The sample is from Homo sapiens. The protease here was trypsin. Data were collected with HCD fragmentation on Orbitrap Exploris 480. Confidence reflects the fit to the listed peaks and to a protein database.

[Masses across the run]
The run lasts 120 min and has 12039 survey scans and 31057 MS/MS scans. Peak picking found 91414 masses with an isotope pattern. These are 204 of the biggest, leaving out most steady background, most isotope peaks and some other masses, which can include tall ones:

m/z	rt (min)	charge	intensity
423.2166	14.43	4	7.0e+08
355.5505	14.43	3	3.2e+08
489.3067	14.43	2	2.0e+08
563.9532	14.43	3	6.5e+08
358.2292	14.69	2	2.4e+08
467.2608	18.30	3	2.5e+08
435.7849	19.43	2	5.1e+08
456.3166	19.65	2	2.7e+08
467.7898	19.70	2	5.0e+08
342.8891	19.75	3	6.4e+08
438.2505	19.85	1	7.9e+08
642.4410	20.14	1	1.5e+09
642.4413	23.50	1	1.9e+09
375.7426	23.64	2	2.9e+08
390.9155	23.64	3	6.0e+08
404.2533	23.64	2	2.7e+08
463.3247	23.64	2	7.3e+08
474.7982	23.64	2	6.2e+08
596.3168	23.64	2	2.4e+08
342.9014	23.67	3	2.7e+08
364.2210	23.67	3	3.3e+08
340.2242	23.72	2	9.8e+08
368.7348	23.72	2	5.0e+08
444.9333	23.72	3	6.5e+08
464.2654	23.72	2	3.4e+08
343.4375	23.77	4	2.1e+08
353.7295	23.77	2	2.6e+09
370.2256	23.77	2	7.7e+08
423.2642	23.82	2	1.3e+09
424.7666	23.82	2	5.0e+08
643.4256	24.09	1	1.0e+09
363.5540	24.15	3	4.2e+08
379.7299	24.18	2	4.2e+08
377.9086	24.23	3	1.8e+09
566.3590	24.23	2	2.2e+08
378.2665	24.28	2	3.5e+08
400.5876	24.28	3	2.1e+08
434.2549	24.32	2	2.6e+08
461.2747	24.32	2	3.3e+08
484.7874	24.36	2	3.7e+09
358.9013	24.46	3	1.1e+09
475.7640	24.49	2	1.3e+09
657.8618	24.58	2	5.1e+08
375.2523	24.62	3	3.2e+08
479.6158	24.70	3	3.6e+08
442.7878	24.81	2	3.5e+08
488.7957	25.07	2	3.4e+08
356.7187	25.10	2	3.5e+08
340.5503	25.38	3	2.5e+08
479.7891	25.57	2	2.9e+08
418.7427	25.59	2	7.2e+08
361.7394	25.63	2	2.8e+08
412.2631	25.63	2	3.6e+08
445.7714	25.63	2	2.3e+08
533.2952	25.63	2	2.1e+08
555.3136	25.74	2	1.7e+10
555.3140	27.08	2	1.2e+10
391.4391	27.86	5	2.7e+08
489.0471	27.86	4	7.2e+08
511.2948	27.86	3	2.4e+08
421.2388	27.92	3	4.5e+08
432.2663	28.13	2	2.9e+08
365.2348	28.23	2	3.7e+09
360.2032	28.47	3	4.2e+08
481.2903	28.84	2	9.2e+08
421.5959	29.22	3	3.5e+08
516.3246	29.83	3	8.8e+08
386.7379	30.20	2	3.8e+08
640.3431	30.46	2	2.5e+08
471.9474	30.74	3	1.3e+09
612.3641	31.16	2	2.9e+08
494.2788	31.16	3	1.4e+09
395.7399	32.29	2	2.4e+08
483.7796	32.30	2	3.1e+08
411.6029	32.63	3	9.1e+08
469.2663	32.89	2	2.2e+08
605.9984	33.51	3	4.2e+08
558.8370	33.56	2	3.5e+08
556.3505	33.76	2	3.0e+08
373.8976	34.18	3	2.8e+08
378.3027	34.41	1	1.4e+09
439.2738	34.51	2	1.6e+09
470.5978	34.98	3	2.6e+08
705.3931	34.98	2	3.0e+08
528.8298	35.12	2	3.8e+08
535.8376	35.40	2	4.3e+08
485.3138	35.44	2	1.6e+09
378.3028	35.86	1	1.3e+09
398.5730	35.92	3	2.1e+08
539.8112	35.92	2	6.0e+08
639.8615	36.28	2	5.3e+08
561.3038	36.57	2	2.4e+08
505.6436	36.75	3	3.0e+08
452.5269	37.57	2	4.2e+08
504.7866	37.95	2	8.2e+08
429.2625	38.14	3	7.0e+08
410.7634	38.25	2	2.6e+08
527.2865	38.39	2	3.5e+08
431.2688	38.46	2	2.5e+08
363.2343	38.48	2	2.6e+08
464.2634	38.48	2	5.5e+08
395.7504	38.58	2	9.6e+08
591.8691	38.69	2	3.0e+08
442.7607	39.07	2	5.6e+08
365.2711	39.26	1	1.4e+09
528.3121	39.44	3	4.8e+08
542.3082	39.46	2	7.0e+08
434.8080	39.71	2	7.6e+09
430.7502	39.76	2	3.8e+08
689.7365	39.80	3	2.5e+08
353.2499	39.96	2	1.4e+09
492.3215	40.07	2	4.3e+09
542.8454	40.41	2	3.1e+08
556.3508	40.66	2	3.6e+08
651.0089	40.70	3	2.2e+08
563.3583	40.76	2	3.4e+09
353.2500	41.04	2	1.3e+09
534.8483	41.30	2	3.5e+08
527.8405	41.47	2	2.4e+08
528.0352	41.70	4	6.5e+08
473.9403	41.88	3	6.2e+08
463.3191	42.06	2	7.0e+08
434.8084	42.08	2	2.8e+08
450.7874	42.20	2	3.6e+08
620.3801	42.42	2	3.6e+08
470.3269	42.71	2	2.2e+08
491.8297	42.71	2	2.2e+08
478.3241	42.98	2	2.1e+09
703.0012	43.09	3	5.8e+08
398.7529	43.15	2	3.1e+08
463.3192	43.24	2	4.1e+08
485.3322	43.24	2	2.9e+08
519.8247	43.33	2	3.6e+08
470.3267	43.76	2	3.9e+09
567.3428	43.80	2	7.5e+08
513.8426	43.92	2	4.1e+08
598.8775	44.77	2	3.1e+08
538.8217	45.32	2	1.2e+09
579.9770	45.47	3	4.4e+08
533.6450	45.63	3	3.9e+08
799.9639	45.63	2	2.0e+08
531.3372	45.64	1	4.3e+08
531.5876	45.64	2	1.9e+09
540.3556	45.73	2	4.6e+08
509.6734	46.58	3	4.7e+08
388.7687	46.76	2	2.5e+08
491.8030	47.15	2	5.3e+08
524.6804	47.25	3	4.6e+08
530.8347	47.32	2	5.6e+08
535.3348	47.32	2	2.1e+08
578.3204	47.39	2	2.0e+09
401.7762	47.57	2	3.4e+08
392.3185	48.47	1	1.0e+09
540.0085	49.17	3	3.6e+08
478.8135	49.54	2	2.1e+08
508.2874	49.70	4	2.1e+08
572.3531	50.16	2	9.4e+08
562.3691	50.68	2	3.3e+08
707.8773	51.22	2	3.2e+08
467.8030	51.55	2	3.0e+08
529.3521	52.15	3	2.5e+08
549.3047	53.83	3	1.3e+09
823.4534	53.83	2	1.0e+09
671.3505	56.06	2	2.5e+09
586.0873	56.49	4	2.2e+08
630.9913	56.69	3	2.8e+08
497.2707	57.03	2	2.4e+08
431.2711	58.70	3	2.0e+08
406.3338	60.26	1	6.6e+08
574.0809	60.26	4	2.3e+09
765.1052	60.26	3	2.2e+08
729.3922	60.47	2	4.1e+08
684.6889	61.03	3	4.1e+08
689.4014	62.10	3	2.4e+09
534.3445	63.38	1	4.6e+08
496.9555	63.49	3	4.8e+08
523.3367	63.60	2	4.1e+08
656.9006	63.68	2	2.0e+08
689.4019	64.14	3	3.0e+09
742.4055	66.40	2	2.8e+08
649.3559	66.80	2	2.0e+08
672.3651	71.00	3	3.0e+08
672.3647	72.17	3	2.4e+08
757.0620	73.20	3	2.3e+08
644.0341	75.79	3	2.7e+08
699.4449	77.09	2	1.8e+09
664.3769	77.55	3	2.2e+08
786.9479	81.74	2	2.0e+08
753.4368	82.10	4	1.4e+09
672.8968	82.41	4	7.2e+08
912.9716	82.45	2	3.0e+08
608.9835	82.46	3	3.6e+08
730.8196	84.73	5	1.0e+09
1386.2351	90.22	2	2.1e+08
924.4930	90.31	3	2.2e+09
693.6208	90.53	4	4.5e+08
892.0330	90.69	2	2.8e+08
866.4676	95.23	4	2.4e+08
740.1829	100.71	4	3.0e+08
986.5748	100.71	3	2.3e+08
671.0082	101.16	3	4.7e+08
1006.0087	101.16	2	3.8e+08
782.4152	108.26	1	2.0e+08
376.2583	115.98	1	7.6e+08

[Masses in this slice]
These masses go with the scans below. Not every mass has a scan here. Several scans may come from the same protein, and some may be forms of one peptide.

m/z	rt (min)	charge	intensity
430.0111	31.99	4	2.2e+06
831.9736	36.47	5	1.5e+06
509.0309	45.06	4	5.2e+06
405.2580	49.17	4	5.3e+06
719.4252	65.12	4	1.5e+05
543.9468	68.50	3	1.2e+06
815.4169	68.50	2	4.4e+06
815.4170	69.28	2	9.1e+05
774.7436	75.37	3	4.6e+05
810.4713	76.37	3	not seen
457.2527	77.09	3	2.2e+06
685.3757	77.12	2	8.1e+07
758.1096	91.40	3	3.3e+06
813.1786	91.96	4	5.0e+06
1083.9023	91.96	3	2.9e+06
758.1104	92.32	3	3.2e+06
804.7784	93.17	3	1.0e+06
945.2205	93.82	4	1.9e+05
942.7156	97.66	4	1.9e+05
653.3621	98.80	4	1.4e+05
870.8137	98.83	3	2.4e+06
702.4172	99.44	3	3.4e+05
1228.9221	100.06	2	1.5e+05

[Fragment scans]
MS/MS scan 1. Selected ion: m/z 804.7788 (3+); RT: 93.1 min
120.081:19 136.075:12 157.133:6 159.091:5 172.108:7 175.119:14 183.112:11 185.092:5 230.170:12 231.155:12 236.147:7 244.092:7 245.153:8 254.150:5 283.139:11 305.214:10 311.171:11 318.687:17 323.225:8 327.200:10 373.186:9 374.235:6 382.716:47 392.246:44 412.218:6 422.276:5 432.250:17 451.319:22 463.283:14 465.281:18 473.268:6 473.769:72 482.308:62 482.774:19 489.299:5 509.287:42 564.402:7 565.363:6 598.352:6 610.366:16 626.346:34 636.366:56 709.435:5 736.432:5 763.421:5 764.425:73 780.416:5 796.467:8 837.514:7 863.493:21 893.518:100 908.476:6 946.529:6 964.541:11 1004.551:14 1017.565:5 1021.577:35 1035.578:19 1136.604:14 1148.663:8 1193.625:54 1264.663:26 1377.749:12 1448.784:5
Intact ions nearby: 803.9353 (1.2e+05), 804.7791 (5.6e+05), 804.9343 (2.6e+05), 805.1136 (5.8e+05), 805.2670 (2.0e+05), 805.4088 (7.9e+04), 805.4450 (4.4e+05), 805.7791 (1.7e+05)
Fragment annotation: 175.119 (y1 +R); 482.308 (y4 +PPL); 610.366 (y5 +Q); 709.435 (y6 +V); 796.467 (y7 +S); 893.518 (y8 +P); 1021.577 (y9 +Q); 1136.604 (y10 +D); 1193.625 (y11 +G); 1264.663 (y12 +A); 1377.749 (y13 +L); 1448.784 (y14 +A); 392.246 (b1 +[TMTpro]-S); 489.299 (b2 +P); 636.366 (b3 +F); 764.425 (b4 +Q); 863.493 (b5 +V); 964.541 (b6 +T); 1035.578 (b7 +A); 1148.663 (b8 +L); 465.281 (y4-NH3); 1004.551 (y9-NH3); 946.529 (b6-H2O); 1017.565 (b7-H2O); 736.432 (a4); 185.092 (int PS); 244.092 (int DQ); 373.186 (int PFQ); 412.218 (int QPSV); 120.081 (imm F); 305.214 (whole tag)
Top hit: [TMTpro]-SPFQVTALAGDQPSVQPPLR
Confidence: very strong, 99%
Alternatives: none in contention

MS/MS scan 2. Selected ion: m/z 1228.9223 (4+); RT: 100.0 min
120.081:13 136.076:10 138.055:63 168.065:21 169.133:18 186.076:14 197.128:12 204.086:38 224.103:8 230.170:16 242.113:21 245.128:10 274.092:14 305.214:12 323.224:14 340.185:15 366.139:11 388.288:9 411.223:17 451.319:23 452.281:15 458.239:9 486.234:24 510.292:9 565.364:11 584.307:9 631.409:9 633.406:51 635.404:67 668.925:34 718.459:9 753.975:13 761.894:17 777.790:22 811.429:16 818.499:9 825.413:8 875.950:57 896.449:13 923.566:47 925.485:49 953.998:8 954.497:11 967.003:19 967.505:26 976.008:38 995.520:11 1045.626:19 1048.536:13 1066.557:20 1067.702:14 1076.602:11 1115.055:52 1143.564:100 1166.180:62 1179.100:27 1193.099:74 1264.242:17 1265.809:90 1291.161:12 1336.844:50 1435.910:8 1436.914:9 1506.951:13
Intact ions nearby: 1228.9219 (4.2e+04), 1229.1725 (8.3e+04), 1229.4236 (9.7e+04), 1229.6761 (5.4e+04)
Fragment annotation: 451.319 (y1 +K[TMTpro]); 635.404 (y3 +PS); 1067.702 (y4 +K[TMTpro]); 1265.809 (y6 +PT); 633.406 (y6 2+); 1336.844 (y7 +A); 668.925 (y7 2+); 1435.910 (y8 +V); 718.459 (y8 2+); 1506.951 (y9 +A); 753.975 (y9 2+); 818.499 (y10 2+ +E); 923.566 (y12 2+ +PL); 1045.626 (y14 2+ +PF); 1166.180 (y17 2+ +PGS); 777.790 (y17 3+); 1264.242 (y19 2+ +PV); 452.281 (b1 +[TMTpro]-F); 565.364 (b2 +L); 1076.602 (b6); 761.894 (b10 2+); 811.429 (b11 2+ +V); 875.950 (b12 2+ +E); 925.485 (b13 2+ +V); 976.008 (b14 2+ +T); 1115.055 (b16 2+ +YD); 1143.564 (b17 2+ +G); 1193.099 (b18 2+ +V); 1291.161 (b20 2+ +PV); 967.003 (b14-H2O 2+); 1048.536 (b15-H2O 2+); 169.133 (int VP-CO); 197.128 (int VP); 224.103 (int PGS-H2O); 242.113 (int PGS); 245.128 (int PF); 340.185 (int PLE); 411.223 (int PLEA); 486.234 (int PGSPF); 510.292 (int PLEAV); 584.307 (int PFPLE); 631.409 (int PTK[TMTpro]); 120.081 (imm F); 136.076 (imm Y); 305.214 (whole tag); 967.505 (b14-H2O 2+ isotope); 1436.914 (y8 isotope)
Top hit: [TMTpro]-FLPREEGPYEVEVTYDGVPVPGSPFPLEAVAPTK[TMTpro]PSK[TMTpro] picked at isotope +1
Confidence: very strong, 99%
Alternatives: none in contention

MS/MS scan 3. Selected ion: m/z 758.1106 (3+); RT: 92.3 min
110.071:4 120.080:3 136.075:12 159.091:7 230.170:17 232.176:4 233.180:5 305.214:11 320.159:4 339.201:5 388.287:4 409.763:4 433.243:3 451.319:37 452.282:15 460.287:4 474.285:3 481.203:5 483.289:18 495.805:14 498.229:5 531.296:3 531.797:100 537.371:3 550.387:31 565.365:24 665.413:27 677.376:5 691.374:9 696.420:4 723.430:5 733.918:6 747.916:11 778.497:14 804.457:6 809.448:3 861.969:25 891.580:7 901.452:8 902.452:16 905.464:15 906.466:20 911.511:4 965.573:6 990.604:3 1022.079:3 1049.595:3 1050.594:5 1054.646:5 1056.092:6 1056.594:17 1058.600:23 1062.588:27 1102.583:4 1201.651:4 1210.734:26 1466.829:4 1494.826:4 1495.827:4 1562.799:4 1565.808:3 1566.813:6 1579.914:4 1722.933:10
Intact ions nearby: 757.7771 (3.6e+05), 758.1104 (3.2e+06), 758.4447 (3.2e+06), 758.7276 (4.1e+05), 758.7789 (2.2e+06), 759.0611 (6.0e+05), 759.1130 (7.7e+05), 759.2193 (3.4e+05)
Fragment annotation: 451.319 (y1 +K[TMTpro]); 550.387 (y2 +V); 665.413 (y3 +D); 778.497 (y4 +I); 891.580 (y5 +L); 1054.646 (y6 +Y); 1210.734 (y8 +GV); 452.282 (b1 +[TMTpro]-F); 565.365 (b2 +I); 409.763 (b4 2+ +PR); 474.285 (b5 2+ +E); 1062.588 (b6 +N[Deamidated]); 531.797 (b6 2+); 691.374 (b9 2+ +GVY); 1494.826 (b10 +L); 747.916 (b10 2+); 804.457 (b11 2+ +I); 1722.933 (b12 +D); 861.969 (b12 2+); 911.511 (b13 2+ +V); 1102.583 (b7-NH3); 1201.651 (b8-NH3); 537.371 (a2); 1466.829 (a10); 320.159 (int GVY); 433.243 (int GVYL); 498.229 (int PREN[Deamidated]); 120.080 (imm F); 136.075 (imm Y); 305.214 (whole tag); 1495.827 (b10 isotope)
Top hit: [TMTpro]-FIPREN[Deamidated]GVYLIDVK[TMTpro]
Confidence: very strong, 99%
Alternatives: none in contention

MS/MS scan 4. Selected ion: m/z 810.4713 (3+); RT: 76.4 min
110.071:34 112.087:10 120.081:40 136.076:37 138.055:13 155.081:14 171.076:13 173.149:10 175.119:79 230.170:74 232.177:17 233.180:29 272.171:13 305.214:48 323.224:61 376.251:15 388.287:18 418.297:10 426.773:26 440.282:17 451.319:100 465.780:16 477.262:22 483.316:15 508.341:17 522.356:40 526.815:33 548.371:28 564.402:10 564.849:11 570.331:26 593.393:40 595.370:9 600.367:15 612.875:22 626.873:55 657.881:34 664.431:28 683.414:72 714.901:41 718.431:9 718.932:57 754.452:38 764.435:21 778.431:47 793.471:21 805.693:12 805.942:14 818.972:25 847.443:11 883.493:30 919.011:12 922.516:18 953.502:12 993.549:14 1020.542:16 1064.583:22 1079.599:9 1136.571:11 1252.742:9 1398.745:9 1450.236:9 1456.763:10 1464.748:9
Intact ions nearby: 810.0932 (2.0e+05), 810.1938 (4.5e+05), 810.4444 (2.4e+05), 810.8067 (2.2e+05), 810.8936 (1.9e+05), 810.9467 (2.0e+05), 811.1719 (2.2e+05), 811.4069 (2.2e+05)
Fragment annotation: 451.319 (y1 +K[TMTpro]); 522.356 (y2 +A); 593.393 (y3 +A); 664.431 (y4 +A); 793.471 (y5 +E); 922.516 (y6 +E); 993.549 (y7 +A); 1064.583 (y8 +A); 526.815 (b4 2+); 570.331 (b5 2+ +S); 1252.742 (b6 +L); 626.873 (b6 2+); 683.414 (b7 2+ +L); 718.932 (b8 2+ +A); 754.452 (b9 2+ +A); 818.972 (b10 2+ +E); 883.493 (b11 2+ +E); 919.011 (b12 2+ +A); 305.214 (whole tag)
Top hit: [TMTpro]-K[TMTpro]AEDSLLAAEEAAAK[TMTpro]
Confidence: very strong, 99%
Alternatives: none in contention

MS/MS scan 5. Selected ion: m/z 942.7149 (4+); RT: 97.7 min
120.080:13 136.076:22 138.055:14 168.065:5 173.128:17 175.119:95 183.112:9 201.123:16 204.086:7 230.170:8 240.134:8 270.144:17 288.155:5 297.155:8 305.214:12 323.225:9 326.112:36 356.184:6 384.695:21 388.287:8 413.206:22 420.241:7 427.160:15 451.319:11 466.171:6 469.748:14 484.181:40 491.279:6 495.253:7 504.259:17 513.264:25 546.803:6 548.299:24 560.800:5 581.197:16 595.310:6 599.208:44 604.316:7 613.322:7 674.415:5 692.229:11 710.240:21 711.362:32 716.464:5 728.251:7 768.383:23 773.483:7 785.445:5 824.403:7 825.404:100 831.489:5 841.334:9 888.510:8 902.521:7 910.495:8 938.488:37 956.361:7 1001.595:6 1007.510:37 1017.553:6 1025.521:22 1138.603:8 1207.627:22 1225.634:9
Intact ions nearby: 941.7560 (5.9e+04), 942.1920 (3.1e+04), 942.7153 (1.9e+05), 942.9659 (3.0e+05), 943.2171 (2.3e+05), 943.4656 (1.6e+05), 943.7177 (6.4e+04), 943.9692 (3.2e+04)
Fragment annotation: 175.119 (y1 +R); 326.112 (y2 +C[Trioxidation]); 427.160 (y3 +T); 484.181 (y4 +G); 599.208 (y5 +D); 728.251 (y6 +E); 841.334 (y7 +L); 956.361 (y8 +D); 420.241 (b1 +[TMTpro]-D); 491.279 (b2 +A); 548.299 (b3 +G); 711.362 (b4 +Y); 768.383 (b5 +G); 825.404 (b6 +G); 938.488 (b7 +L); 1025.521 (b8 +S); 1138.603 (b9 +L); 1225.634 (b10 +S); 466.171 (y4-H2O); 581.197 (y5-H2O); 710.240 (y6-H2O); 1007.510 (b8-H2O); 1207.627 (b10-H2O); 910.495 (a7); 173.128 (int LS-CO); 183.112 (int LS-H2O); 201.123 (int LS); 270.144 (int SLS-H2O); 288.155 (int SLS); 674.415 (int GPSK[TMTpro]); 716.464 (int PSK[TMTpro]V); 831.489 (int PSK[TMTpro]VD); 136.076 (imm Y); 305.214 (whole tag)
Top hit: [TMTpro]-DAGYGGLSLSIEGPSK[TMTpro]VDINTEDLEDGTC[Trioxidation]R
Confidence: strong, 90%
Alternatives: none in contention

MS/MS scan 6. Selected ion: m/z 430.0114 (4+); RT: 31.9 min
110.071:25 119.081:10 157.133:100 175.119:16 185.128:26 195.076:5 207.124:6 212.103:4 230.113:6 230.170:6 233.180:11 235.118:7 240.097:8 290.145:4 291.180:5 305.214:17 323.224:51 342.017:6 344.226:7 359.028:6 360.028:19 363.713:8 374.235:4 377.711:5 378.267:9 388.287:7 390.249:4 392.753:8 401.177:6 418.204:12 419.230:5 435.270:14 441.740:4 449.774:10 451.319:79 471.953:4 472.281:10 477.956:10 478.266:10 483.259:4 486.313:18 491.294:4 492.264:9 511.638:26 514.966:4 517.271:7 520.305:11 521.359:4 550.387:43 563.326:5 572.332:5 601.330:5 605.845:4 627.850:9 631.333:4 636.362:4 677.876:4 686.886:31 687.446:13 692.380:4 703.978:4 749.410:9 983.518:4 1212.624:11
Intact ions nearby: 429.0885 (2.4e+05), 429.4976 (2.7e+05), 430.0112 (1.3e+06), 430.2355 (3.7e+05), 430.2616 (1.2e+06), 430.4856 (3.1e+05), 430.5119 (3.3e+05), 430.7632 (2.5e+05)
Fragment annotation: 451.319 (y1 +K[TMTpro]); 550.387 (y2 +V); 687.446 (y3 +H); 344.226 (y3 2+); 392.753 (y4 2+ +P); 449.774 (y6 2+ +GG); 491.294 (y7-H2O 2+); 605.845 (y9-H2O 2+); 212.103 (int GGP); 110.071 (imm H); 305.214 (whole tag)
Top hit: [TMTpro]-ALTQTGGPHVK[TMTpro]
Confidence: very strong, 98%
Alternatives: none in contention

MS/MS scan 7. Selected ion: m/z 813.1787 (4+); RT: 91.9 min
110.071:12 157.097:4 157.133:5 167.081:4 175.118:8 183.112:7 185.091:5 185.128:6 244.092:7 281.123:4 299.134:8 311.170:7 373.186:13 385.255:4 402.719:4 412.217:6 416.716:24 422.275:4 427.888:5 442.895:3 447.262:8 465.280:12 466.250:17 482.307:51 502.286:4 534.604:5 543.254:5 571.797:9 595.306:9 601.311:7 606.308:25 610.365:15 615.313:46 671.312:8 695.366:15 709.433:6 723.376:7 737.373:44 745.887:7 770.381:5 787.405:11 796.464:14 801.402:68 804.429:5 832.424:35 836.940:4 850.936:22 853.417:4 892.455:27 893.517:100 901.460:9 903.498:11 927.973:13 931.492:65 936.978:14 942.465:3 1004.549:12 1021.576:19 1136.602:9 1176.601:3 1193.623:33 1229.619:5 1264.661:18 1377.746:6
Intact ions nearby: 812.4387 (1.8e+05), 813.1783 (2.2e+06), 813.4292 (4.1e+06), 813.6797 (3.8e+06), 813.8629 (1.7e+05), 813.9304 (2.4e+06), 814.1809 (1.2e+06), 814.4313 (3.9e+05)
Compared with scan 1, the neutral mass is about 837.37 Da heavier. The peaks in common include that scan's y6, y7, y8, y9, y10, y11, y12 and y13. Shifted by that mass: scan 1's b1 to 1229.619 (b9 here).
Fragment annotation: 175.118 (y1 +R); 385.255 (y3 +PL); 482.307 (y4 +P); 610.365 (y5 +Q); 709.433 (y6 +V); 796.464 (y7 +S); 893.517 (y8 +P); 447.262 (y8 2+); 1021.576 (y9 +Q); 1136.602 (y10 +D); 1193.623 (y11 +G); 1264.661 (y12 +A); 1377.746 (y13 +L); 695.366 (b4); 832.424 (b5 +H); 416.716 (b5 2+); 931.492 (b6 +V); 466.250 (b6 2+); 571.797 (b8 2+ +PN); 1229.619 (b9 +S); 615.313 (b9 2+); 737.373 (b11 2+ +PF); 801.402 (b12 2+ +Q); 850.936 (b13 2+ +V); 901.460 (b14 2+ +T); 936.978 (b15 2+ +A); 465.280 (y4-NH3); 1004.549 (y9-NH3); 502.286 (y9-H2O 2+); 1176.601 (y11-NH3); 606.308 (b9-H2O 2+); 892.455 (b14-H2O 2+); 927.973 (b15-H2O 2+); 804.429 (a5); 903.498 (a6); 157.097 (int SP-CO); 157.133 (int AL-CO); 167.081 (int SP-H2O); 185.091 (int SP); 185.128 (int AL); 244.092 (int DQ); 281.123 (int PNS-H2O); 299.134 (int PNS); 311.170 (int VPN); 373.186 (int PFQ); 412.217 (int QPSV); 543.254 (int PNSPF); 671.312 (int PNSPFQ); 110.071 (imm H)
Top hit: [TMTpro]-FGGEHVPNSPFQVTALAGDQPSVQPPLR
Confidence: very strong, 99%
Alternatives: none in contention

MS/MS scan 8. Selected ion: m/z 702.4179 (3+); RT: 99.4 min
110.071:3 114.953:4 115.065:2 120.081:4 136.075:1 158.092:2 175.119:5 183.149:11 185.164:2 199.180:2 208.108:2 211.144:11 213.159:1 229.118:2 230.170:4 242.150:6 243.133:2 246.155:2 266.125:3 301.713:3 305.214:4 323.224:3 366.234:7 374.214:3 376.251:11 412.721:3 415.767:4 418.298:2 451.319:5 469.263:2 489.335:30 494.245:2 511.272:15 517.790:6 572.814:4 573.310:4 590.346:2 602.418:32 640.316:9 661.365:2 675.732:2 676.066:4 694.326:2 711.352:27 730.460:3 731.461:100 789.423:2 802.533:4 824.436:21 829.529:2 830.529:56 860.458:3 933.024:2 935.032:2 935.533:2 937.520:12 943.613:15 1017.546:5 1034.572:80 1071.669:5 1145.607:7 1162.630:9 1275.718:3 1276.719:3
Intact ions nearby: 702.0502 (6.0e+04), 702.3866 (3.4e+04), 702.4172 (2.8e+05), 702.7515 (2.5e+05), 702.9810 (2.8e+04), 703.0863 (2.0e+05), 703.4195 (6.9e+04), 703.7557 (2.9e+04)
Fragment annotation: 175.119 (y1 +R); 246.155 (y2 +A); 374.214 (y3 +Q); 511.272 (y4 +H); 640.316 (y5 +E); 711.352 (y6 +A); 824.436 (y7 +I); 412.721 (y7 2+); 937.520 (y8 +L); 469.263 (y8 2+); 1034.572 (y9 +P); 517.790 (y9 2+); 1162.630 (y10 +Q); 1275.718 (y11 +L); 376.251 (b1 +[TMTpro]-A); 489.335 (b2 +L); 602.418 (b3 +I); 731.461 (b4 +E); 830.529 (b5 +V); 943.613 (b6 +L); 1071.669 (b7 +Q); 158.092 (y1-NH3); 494.245 (y4-NH3); 694.326 (y6-NH3); 1017.546 (y9-NH3); 1145.607 (y10-NH3); 572.814 (y10-H2O 2+); 573.310 (y10-NH3 2+); 802.533 (a5); 183.149 (int PL-CO); 185.164 (int VL-CO); 211.144 (int PL); 213.159 (int VL); 229.118 (int EV); 242.150 (int LQ); 243.133 (int IE); 266.125 (int HQ); 661.365 (int PLIAEH); 110.071 (imm H); 305.214 (whole tag); 1276.719 (y11 isotope)
Top hit: [TMTpro]-ALIEVLQPLIAEHQAR
Confidence: very strong, 99%
Alternatives: none in contention

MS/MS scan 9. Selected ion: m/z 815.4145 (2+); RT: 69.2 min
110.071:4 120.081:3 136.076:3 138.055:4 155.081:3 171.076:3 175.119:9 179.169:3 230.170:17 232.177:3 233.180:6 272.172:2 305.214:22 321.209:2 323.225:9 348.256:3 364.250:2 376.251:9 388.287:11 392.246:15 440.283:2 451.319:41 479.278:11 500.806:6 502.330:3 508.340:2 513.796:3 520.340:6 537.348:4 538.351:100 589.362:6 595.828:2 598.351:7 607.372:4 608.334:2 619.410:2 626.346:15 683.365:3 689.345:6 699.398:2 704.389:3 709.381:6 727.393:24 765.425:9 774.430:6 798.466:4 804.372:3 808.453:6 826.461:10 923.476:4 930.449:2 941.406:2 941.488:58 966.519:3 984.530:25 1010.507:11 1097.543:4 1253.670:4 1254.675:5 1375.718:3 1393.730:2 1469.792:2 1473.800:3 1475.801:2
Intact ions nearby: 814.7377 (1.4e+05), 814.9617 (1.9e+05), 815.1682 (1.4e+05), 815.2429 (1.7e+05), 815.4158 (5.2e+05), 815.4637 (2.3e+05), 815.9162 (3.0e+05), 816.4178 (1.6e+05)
Fragment annotation: 451.319 (y1 +K[TMTpro]); 538.351 (y2 +S); 689.345 (y3 +C[Trioxidation]); 804.372 (y4 +D); 392.246 (b1 +[TMTpro]-S); 479.278 (b2 +S); 626.346 (b3 +F); 727.393 (b4 +T); 826.461 (b5 +V); 941.488 (b6 +D); 520.340 (y2-H2O); 608.334 (b3-H2O); 709.381 (b4-H2O); 808.453 (b5-H2O); 923.476 (b6-H2O); 364.250 (a1); 598.351 (a3); 699.398 (a4); 798.466 (a5); 120.081 (imm F); 305.214 (whole tag)
Top hit: [TMTpro]-SSFTVDC[Trioxidation]SK[TMTpro]
Confidence: strong, 90%
Alternatives: none in contention

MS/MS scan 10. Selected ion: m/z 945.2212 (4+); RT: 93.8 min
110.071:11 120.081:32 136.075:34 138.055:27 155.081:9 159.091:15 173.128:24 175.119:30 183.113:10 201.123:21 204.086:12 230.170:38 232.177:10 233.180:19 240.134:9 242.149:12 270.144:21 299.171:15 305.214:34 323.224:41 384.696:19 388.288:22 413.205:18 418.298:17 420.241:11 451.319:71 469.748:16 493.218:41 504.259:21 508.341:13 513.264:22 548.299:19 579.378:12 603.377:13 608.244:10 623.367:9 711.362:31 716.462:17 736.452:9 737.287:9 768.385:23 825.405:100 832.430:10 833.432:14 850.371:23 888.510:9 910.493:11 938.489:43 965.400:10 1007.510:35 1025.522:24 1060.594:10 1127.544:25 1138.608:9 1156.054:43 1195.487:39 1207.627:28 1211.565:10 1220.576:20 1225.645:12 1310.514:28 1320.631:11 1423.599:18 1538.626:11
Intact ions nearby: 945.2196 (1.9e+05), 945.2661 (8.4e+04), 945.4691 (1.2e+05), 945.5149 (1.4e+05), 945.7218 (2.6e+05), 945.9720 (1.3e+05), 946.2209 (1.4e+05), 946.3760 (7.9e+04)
Against scan 5, this peptide measures about 10.03 Da heavier. Shared peaks include scan 5's b4, b5, b6, b7, b8, b9, b10 and y1.
Fragment annotation: 175.119 (y1 +R); 493.218 (y4 +GTC[Carbamidomethyl]); 608.244 (y5 +D); 737.287 (y6 +E); 850.371 (y7 +L); 965.400 (y8 +D); 1195.487 (y10 +TE); 1310.514 (y11 +N[Deamidated]); 1423.599 (y12 +I); 1538.626 (y13 +D); 1127.544 (y17 2+); 1156.054 (y18 2+ +G); 1220.576 (y19 2+ +E); 1320.631 (y21 2+ +SI); 420.241 (b1 +[TMTpro]-D); 548.299 (b3 +AG); 711.362 (b4 +Y); 768.385 (b5 +G); 825.405 (b6 +G); 938.489 (b7 +L); 1025.522 (b8 +S); 1138.608 (b9 +L); 1225.645 (b10 +S); 1211.565 (y19-H2O 2+); 1007.510 (b8-H2O); 1207.627 (b10-H2O); 910.493 (a7); 155.081 (int GP); 173.128 (int LS-CO); 183.113 (int LS-H2O); 201.123 (int LS); 716.462 (int PSK[TMTpro]V); 136.075 (imm Y); 305.214 (whole tag)
Top hit: [TMTpro]-DAGYGGLSLSIEGPSK[TMTpro]VDIN[Deamidated]TEDLEDGTC[Carbamidomethyl]R
Confidence: very strong, 99%
Alternatives: none in contention

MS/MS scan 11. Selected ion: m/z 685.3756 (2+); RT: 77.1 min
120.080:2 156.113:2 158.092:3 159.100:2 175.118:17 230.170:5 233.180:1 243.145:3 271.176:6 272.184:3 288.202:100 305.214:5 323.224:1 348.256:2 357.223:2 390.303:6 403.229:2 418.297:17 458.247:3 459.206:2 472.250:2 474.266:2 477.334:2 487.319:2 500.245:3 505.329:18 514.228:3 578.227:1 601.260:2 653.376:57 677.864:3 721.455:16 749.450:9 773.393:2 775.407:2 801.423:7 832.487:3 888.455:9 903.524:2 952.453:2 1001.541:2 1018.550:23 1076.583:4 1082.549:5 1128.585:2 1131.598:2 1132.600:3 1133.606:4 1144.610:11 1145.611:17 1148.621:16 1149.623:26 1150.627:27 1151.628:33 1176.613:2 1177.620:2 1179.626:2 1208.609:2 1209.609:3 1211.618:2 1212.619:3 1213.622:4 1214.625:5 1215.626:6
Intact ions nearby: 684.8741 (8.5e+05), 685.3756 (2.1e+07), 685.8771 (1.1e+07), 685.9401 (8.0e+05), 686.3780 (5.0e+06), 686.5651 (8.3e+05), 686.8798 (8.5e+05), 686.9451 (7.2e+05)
Fragment annotation: 175.118 (y1 +R); 288.202 (y2 +I); 403.229 (y3 +D); 474.266 (y4 +A); 952.453 (y8); 418.297 (b1 +[TMTpro]-L); 505.329 (b2 +S); 749.450 (b4 +PF); 1082.549 (b7 +M[Oxidation]AD); 158.092 (y1-NH3); 271.176 (y2-NH3); 801.423 (y7-CH4SO); 888.455 (y8-CH4SO); 487.319 (b2-H2O); 832.487 (b5-CH4SO); 903.524 (b6-CH4SO); 1018.550 (b7-CH4SO); 1177.620 (b8-H2O); 390.303 (a1); 477.334 (a2); 721.455 (a4); 653.376 (precursor-CH4SO 2+); 578.227 (int PFM[Oxidation]AD); 120.080 (imm F); 305.214 (whole tag)
Top hit: [TMTpro]-LSPFM[Oxidation]ADIR
Confidence: very strong, 99%
Alternatives: none in contention

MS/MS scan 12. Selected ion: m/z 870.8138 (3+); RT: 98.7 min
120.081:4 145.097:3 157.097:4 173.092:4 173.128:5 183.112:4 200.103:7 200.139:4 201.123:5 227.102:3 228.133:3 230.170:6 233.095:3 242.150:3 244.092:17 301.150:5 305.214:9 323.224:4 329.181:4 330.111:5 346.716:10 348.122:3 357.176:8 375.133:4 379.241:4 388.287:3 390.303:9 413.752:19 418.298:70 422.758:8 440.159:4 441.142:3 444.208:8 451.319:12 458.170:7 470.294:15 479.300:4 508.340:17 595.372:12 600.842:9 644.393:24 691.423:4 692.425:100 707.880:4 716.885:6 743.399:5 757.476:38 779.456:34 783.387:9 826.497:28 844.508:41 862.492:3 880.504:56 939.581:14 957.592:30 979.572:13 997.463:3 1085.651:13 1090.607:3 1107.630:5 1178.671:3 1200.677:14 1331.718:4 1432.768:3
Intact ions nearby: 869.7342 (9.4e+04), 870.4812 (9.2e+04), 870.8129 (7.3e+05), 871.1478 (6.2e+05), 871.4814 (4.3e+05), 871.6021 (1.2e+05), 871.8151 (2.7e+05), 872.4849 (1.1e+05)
Fragment annotation: 451.319 (y1 +K[TMTpro]); 508.340 (y2 +G); 595.372 (y3 +S); 692.425 (y4 +P); 346.716 (y4 2+); 779.456 (y5 +S); 880.504 (y6 +T); 979.572 (y7 +V); 1107.630 (y8 +Q); 1178.671 (y9 +A); 418.298 (b1 +[TMTpro]-I); 644.393 (b3 +PE); 757.476 (b4 +I); 844.508 (b5 +S); 957.592 (b6 +I); 1085.651 (b7 +Q); 1200.677 (b8 +D); 1331.718 (b9 +M); 1432.768 (b10 +T); 862.492 (y6-H2O); 1090.607 (y8-NH3); 826.497 (b5-H2O); 939.581 (b6-H2O); 390.303 (a1); 145.097 (int TA-CO); 173.092 (int TA); 173.128 (int IS-CO); 183.112 (int IS-H2O); 200.103 (int AQ); 200.139 (int QV-CO); 201.123 (int IS); 227.102 (int PE); 228.133 (int QV); 233.095 (int MT); 242.150 (int IQ); 244.092 (int QD); 301.150 (int TAQ); 329.181 (int SIQ); 330.111 (int DMT-H2O); 348.122 (int DMT); 357.176 (int IQD); 375.133 (int QDM); 444.208 (int SIQD); 305.214 (whole tag)
Top hit: [TMTpro]-IPEISIQDMTAQVTSPSGK[TMTpro]
Confidence: very strong, 99%
Alternatives: none in contention

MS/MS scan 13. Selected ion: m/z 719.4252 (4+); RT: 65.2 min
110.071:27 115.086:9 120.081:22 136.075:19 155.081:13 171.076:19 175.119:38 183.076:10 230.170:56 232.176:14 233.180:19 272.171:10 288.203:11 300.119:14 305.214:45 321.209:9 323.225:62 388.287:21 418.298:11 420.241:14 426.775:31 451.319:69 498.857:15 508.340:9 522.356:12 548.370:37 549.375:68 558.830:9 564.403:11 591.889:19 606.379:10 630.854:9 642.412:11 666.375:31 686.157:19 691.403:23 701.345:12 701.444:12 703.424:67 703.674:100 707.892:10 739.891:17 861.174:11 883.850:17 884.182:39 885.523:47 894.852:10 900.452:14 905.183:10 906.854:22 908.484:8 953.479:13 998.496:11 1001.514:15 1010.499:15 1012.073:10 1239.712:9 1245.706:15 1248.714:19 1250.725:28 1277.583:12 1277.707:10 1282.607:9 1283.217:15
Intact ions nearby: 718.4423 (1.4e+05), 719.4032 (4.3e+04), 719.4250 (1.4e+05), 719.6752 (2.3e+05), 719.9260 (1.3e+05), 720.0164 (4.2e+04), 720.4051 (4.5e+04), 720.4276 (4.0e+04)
Fragment annotation: 451.319 (y1 +K[TMTpro]); 498.857 (y3 2+ +LK[TMTpro]); 591.889 (y5 2+ +GE); 642.412 (y6 2+ +T); 1012.073 (y13 2+); 426.775 (b2 2+ +[TMTpro]-K[TMTpro]D); 558.830 (b4 2+ +YT); 630.854 (b6 2+ +SG); 666.375 (b7 2+ +A); 739.891 (b8 2+ +M[Oxidation]); 703.424 (precursor-CH4SO 4+); 136.075 (imm Y); 305.214 (whole tag); 703.674 (precursor-CH4SO 4+ isotope)
Top hit: [TMTpro]-K[TMTpro]DYTSGAM[Oxidation]LTGELK[TMTpro]K[TMTpro]
Confidence: very strong, 98%
Alternatives: none in contention

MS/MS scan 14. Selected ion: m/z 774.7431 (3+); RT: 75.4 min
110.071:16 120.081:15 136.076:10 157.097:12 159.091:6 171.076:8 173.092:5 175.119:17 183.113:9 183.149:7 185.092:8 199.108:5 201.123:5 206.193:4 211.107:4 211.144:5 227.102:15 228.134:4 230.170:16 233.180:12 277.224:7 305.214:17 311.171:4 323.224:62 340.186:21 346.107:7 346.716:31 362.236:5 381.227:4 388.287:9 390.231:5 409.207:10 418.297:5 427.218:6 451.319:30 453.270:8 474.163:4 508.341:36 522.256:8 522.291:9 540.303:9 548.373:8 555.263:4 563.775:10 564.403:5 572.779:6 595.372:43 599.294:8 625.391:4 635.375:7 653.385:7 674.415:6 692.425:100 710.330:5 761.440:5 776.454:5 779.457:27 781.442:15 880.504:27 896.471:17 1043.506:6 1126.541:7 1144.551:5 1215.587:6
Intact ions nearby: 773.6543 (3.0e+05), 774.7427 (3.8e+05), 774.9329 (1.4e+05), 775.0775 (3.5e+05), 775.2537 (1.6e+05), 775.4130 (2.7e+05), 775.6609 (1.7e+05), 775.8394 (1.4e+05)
Compared with scan 12, the neutral mass is about 288.21 Da lighter. Recurring here: that scan's y1, y2, y3, y4, y4 2+, y5 and y6. Moved by the same mass: scan 12's b9 to 1043.506, b10 to 1144.551.
Fragment annotation: 451.319 (y1 +K[TMTpro]); 508.341 (y2 +G); 595.372 (y3 +S); 692.425 (y4 +P); 346.716 (y4 2+); 779.457 (y5 +S); 390.231 (y5 2+); 880.504 (y6 +T); 211.144 (b2 +IP); 340.186 (b3 +E); 453.270 (b4 +I); 540.303 (b5 +S); 653.385 (b6 +I); 781.442 (b7 +Q); 896.471 (b8 +D); 1043.506 (b9 +M[Oxidation]); 1144.551 (b10 +T); 1215.587 (b11 +A); 674.415 (y4-H2O); 761.440 (y5-H2O); 381.227 (y5-H2O 2+); 522.291 (b5-H2O); 635.375 (b6-H2O); 1126.541 (b10-H2O); 183.149 (a2); 625.391 (a6); 157.097 (int SP-CO); 173.092 (int TA); 183.113 (int IS-H2O); 185.092 (int SP); 199.108 (int PE-CO); 201.123 (int IS); 227.102 (int PE); 228.134 (int QV); 427.218 (int PEIS); 305.214 (whole tag)
Top hit: IPEISIQDM[Oxidation]TAQVTSPSGK[TMTpro]
Confidence: very strong, 98%
Alternatives: none in contention

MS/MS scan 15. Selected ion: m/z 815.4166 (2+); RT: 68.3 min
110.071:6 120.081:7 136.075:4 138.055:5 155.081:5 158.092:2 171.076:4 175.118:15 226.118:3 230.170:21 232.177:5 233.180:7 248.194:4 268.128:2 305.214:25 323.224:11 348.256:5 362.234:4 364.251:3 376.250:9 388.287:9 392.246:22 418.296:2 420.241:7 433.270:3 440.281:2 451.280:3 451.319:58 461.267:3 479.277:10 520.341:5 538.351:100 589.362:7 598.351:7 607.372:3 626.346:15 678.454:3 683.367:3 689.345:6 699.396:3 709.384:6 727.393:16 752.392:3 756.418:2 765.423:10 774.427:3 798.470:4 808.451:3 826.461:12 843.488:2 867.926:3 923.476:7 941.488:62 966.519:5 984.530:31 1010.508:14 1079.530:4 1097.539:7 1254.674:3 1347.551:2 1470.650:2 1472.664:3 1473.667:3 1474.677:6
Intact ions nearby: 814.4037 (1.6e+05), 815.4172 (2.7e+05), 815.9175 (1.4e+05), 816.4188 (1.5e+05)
The same precursor as scan 9. Shared peaks include that scan's b2, b3, b4, b5, b6, y1, y2 and y3.
Fragment annotation: 451.319 (y1 +K[TMTpro]); 538.351 (y2 +S); 689.345 (y3 +C[Trioxidation]); 392.246 (b1 +[TMTpro]-S); 479.277 (b2 +S); 626.346 (b3 +F); 727.393 (b4 +T); 826.461 (b5 +V); 941.488 (b6 +D); 520.341 (y2-H2O); 461.267 (b2-H2O); 709.384 (b4-H2O); 808.451 (b5-H2O); 923.476 (b6-H2O); 364.251 (a1); 451.280 (a2); 598.351 (a3); 699.396 (a4); 798.470 (a5); 120.081 (imm F); 305.214 (whole tag)
Top hit: [TMTpro]-SSFTVDC[Trioxidation]SK[TMTpro]
Confidence: strong, 90%
Alternatives: none in contention

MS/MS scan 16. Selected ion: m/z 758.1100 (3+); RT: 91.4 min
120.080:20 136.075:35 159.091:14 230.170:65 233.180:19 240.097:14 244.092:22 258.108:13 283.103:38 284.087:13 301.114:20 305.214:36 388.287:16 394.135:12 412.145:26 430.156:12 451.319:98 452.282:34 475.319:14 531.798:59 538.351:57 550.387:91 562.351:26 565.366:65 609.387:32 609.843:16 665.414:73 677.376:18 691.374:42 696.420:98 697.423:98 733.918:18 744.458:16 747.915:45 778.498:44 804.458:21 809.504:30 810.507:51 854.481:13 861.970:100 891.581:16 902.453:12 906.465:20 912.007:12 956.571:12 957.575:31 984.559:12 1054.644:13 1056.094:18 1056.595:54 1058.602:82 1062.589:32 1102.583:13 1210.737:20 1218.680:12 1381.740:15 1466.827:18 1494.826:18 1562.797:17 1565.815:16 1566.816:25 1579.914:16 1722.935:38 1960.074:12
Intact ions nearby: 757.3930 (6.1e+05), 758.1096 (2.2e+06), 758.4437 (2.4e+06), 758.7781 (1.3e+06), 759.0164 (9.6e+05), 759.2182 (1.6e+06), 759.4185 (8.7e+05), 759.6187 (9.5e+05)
Same precursor as scan 3. Recurring here: that scan's b12 2+, y1, y2, y3, y4, y5, y6 and y8.
Fragment annotation: 451.319 (y1 +K[TMTpro]); 550.387 (y2 +V); 665.414 (y3 +D); 778.498 (y4 +I); 891.581 (y5 +L); 1054.644 (y6 +Y); 1210.737 (y8 +GV); 854.481 (y12 2+); 452.282 (b1 +[TMTpro]-F); 565.366 (b2 +I); 1062.589 (b6); 531.798 (b6 2+); 1218.680 (b8 +GV); 609.843 (b8 2+); 1381.740 (b9 +Y); 691.374 (b9 2+); 1494.826 (b10 +L); 747.915 (b10 2+); 804.458 (b11 2+ +I); 1722.935 (b12 +D); 861.970 (b12 2+); 1102.583 (b7-NH3); 1466.827 (a10); 120.080 (imm F); 136.075 (imm Y); 305.214 (whole tag)
Top hit: [TMTpro]-FIPREN[Deamidated]GVYLIDVK[TMTpro]
Confidence: strong, 95%
Alternatives: none in contention

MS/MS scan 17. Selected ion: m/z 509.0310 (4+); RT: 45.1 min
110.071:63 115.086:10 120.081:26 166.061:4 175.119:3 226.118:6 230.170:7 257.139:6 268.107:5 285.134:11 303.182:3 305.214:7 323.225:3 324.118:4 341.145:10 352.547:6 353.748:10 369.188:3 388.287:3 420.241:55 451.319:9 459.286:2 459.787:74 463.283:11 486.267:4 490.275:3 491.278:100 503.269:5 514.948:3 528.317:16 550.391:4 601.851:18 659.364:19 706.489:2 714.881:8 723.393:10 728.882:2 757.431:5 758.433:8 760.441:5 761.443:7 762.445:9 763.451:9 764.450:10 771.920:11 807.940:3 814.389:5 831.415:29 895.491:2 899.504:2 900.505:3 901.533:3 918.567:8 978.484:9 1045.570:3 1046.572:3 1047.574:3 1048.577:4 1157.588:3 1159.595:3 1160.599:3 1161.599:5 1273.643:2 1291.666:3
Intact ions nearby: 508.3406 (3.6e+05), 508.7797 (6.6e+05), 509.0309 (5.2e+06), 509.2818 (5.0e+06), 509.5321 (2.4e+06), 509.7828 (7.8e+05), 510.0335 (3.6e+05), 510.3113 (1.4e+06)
Fragment annotation: 451.319 (y1 +K[TMTpro]); 550.391 (y2 +V); 706.489 (y3 +R); 353.748 (y3 2+); 918.567 (y5 +PD); 459.787 (y5 2+); 528.317 (y6 2+ +H); 352.547 (y6 3+); 601.851 (y7 2+ +F); 659.364 (y8 2+ +D); 723.393 (y9 2+ +Q); 771.920 (y10 2+ +P); 514.948 (y10 3+); 420.241 (b1 +[TMTpro]-D); 491.278 (b2 +A); 831.415 (b5 +PQD); 978.484 (b6 +F); 901.533 (y5-NH3); 714.881 (y9-NH3 2+); 814.389 (b5-NH3); 463.283 (a2); 226.118 (int PQ); 257.139 (int FH-CO); 285.134 (int FH); 341.145 (int PQD); 369.188 (int PDR); 110.071 (imm H); 120.081 (imm F); 305.214 (whole tag)
Top hit: [TMTpro]-DAPQDFHPDRVK[TMTpro]
Confidence: very strong, 99%
Alternatives: none in contention

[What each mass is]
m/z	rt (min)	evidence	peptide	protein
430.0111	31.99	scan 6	[TMTpro]-ALTQTGGPHVK[TMTpro]	FLNA
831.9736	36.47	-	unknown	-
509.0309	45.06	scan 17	[TMTpro]-DAPQDFHPDRVK[TMTpro]	FLNA
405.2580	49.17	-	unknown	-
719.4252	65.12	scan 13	[TMTpro]-K[TMTpro]DYTSGAM[Oxidation]LTGELK[TMTpro]K[TMTpro]	WARS1
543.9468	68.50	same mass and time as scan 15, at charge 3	[TMTpro]-SSFTVDC[Trioxidation]SK[TMTpro]	FLNA
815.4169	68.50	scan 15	[TMTpro]-SSFTVDC[Trioxidation]SK[TMTpro]	FLNA
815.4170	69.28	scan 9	[TMTpro]-SSFTVDC[Trioxidation]SK[TMTpro]	FLNA
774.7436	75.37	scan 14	IPEISIQDM[Oxidation]TAQVTSPSGK[TMTpro]	FLNA
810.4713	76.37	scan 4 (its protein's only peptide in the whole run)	[TMTpro]-K[TMTpro]AEDSLLAAEEAAAK[TMTpro]	TPM1 (rests on one peptide)
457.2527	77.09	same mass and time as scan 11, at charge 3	[TMTpro]-LSPFM[Oxidation]ADIR	FLNA
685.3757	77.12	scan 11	[TMTpro]-LSPFM[Oxidation]ADIR	FLNA
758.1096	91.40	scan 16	[TMTpro]-FIPREN[Deamidated]GVYLIDVK[TMTpro]	FLNA
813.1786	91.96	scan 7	[TMTpro]-FGGEHVPNSPFQVTALAGDQPSVQPPLR	FLNA
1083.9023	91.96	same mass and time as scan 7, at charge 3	[TMTpro]-FGGEHVPNSPFQVTALAGDQPSVQPPLR	FLNA
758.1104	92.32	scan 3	[TMTpro]-FIPREN[Deamidated]GVYLIDVK[TMTpro]	FLNA
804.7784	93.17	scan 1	[TMTpro]-SPFQVTALAGDQPSVQPPLR	FLNA
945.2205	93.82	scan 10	[TMTpro]-DAGYGGLSLSIEGPSK[TMTpro]VDIN[Deamidated]TEDLEDGTC[Carbamidomethyl]R	FLNA
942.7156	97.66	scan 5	[TMTpro]-DAGYGGLSLSIEGPSK[TMTpro]VDINTEDLEDGTC[Trioxidation]R	FLNA
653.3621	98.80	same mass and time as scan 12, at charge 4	[TMTpro]-IPEISIQDMTAQVTSPSGK[TMTpro]	FLNA
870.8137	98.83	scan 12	[TMTpro]-IPEISIQDMTAQVTSPSGK[TMTpro]	FLNA
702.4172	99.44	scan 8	[TMTpro]-ALIEVLQPLIAEHQAR	WARS1
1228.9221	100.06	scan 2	[TMTpro]-FLPREEGPYEVEVTYDGVPVPGSPFPLEAVAPTK[TMTpro]PSK[TMTpro] picked at isotope +1	FLNA

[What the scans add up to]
- Scans 1, 2, 3, 5, 6, 7, 9, 10, 11, 12, 14, 15, 16 and 17: 10 peptides of Filamin-A (FLNA, P21333). These scans cover residues 656-676, 1033-1069, 1284-1294, 1726-1753, 2074-2103, 2166-2184, 2392-2405 and 2576-2584 of its 2647 residues.
- Scans 8 and 13: 2 peptides of Tryptophan--tRNA ligase, cytoplasmic (WARS1, P23381). These scans cover residues 418-448 of its 471 residues.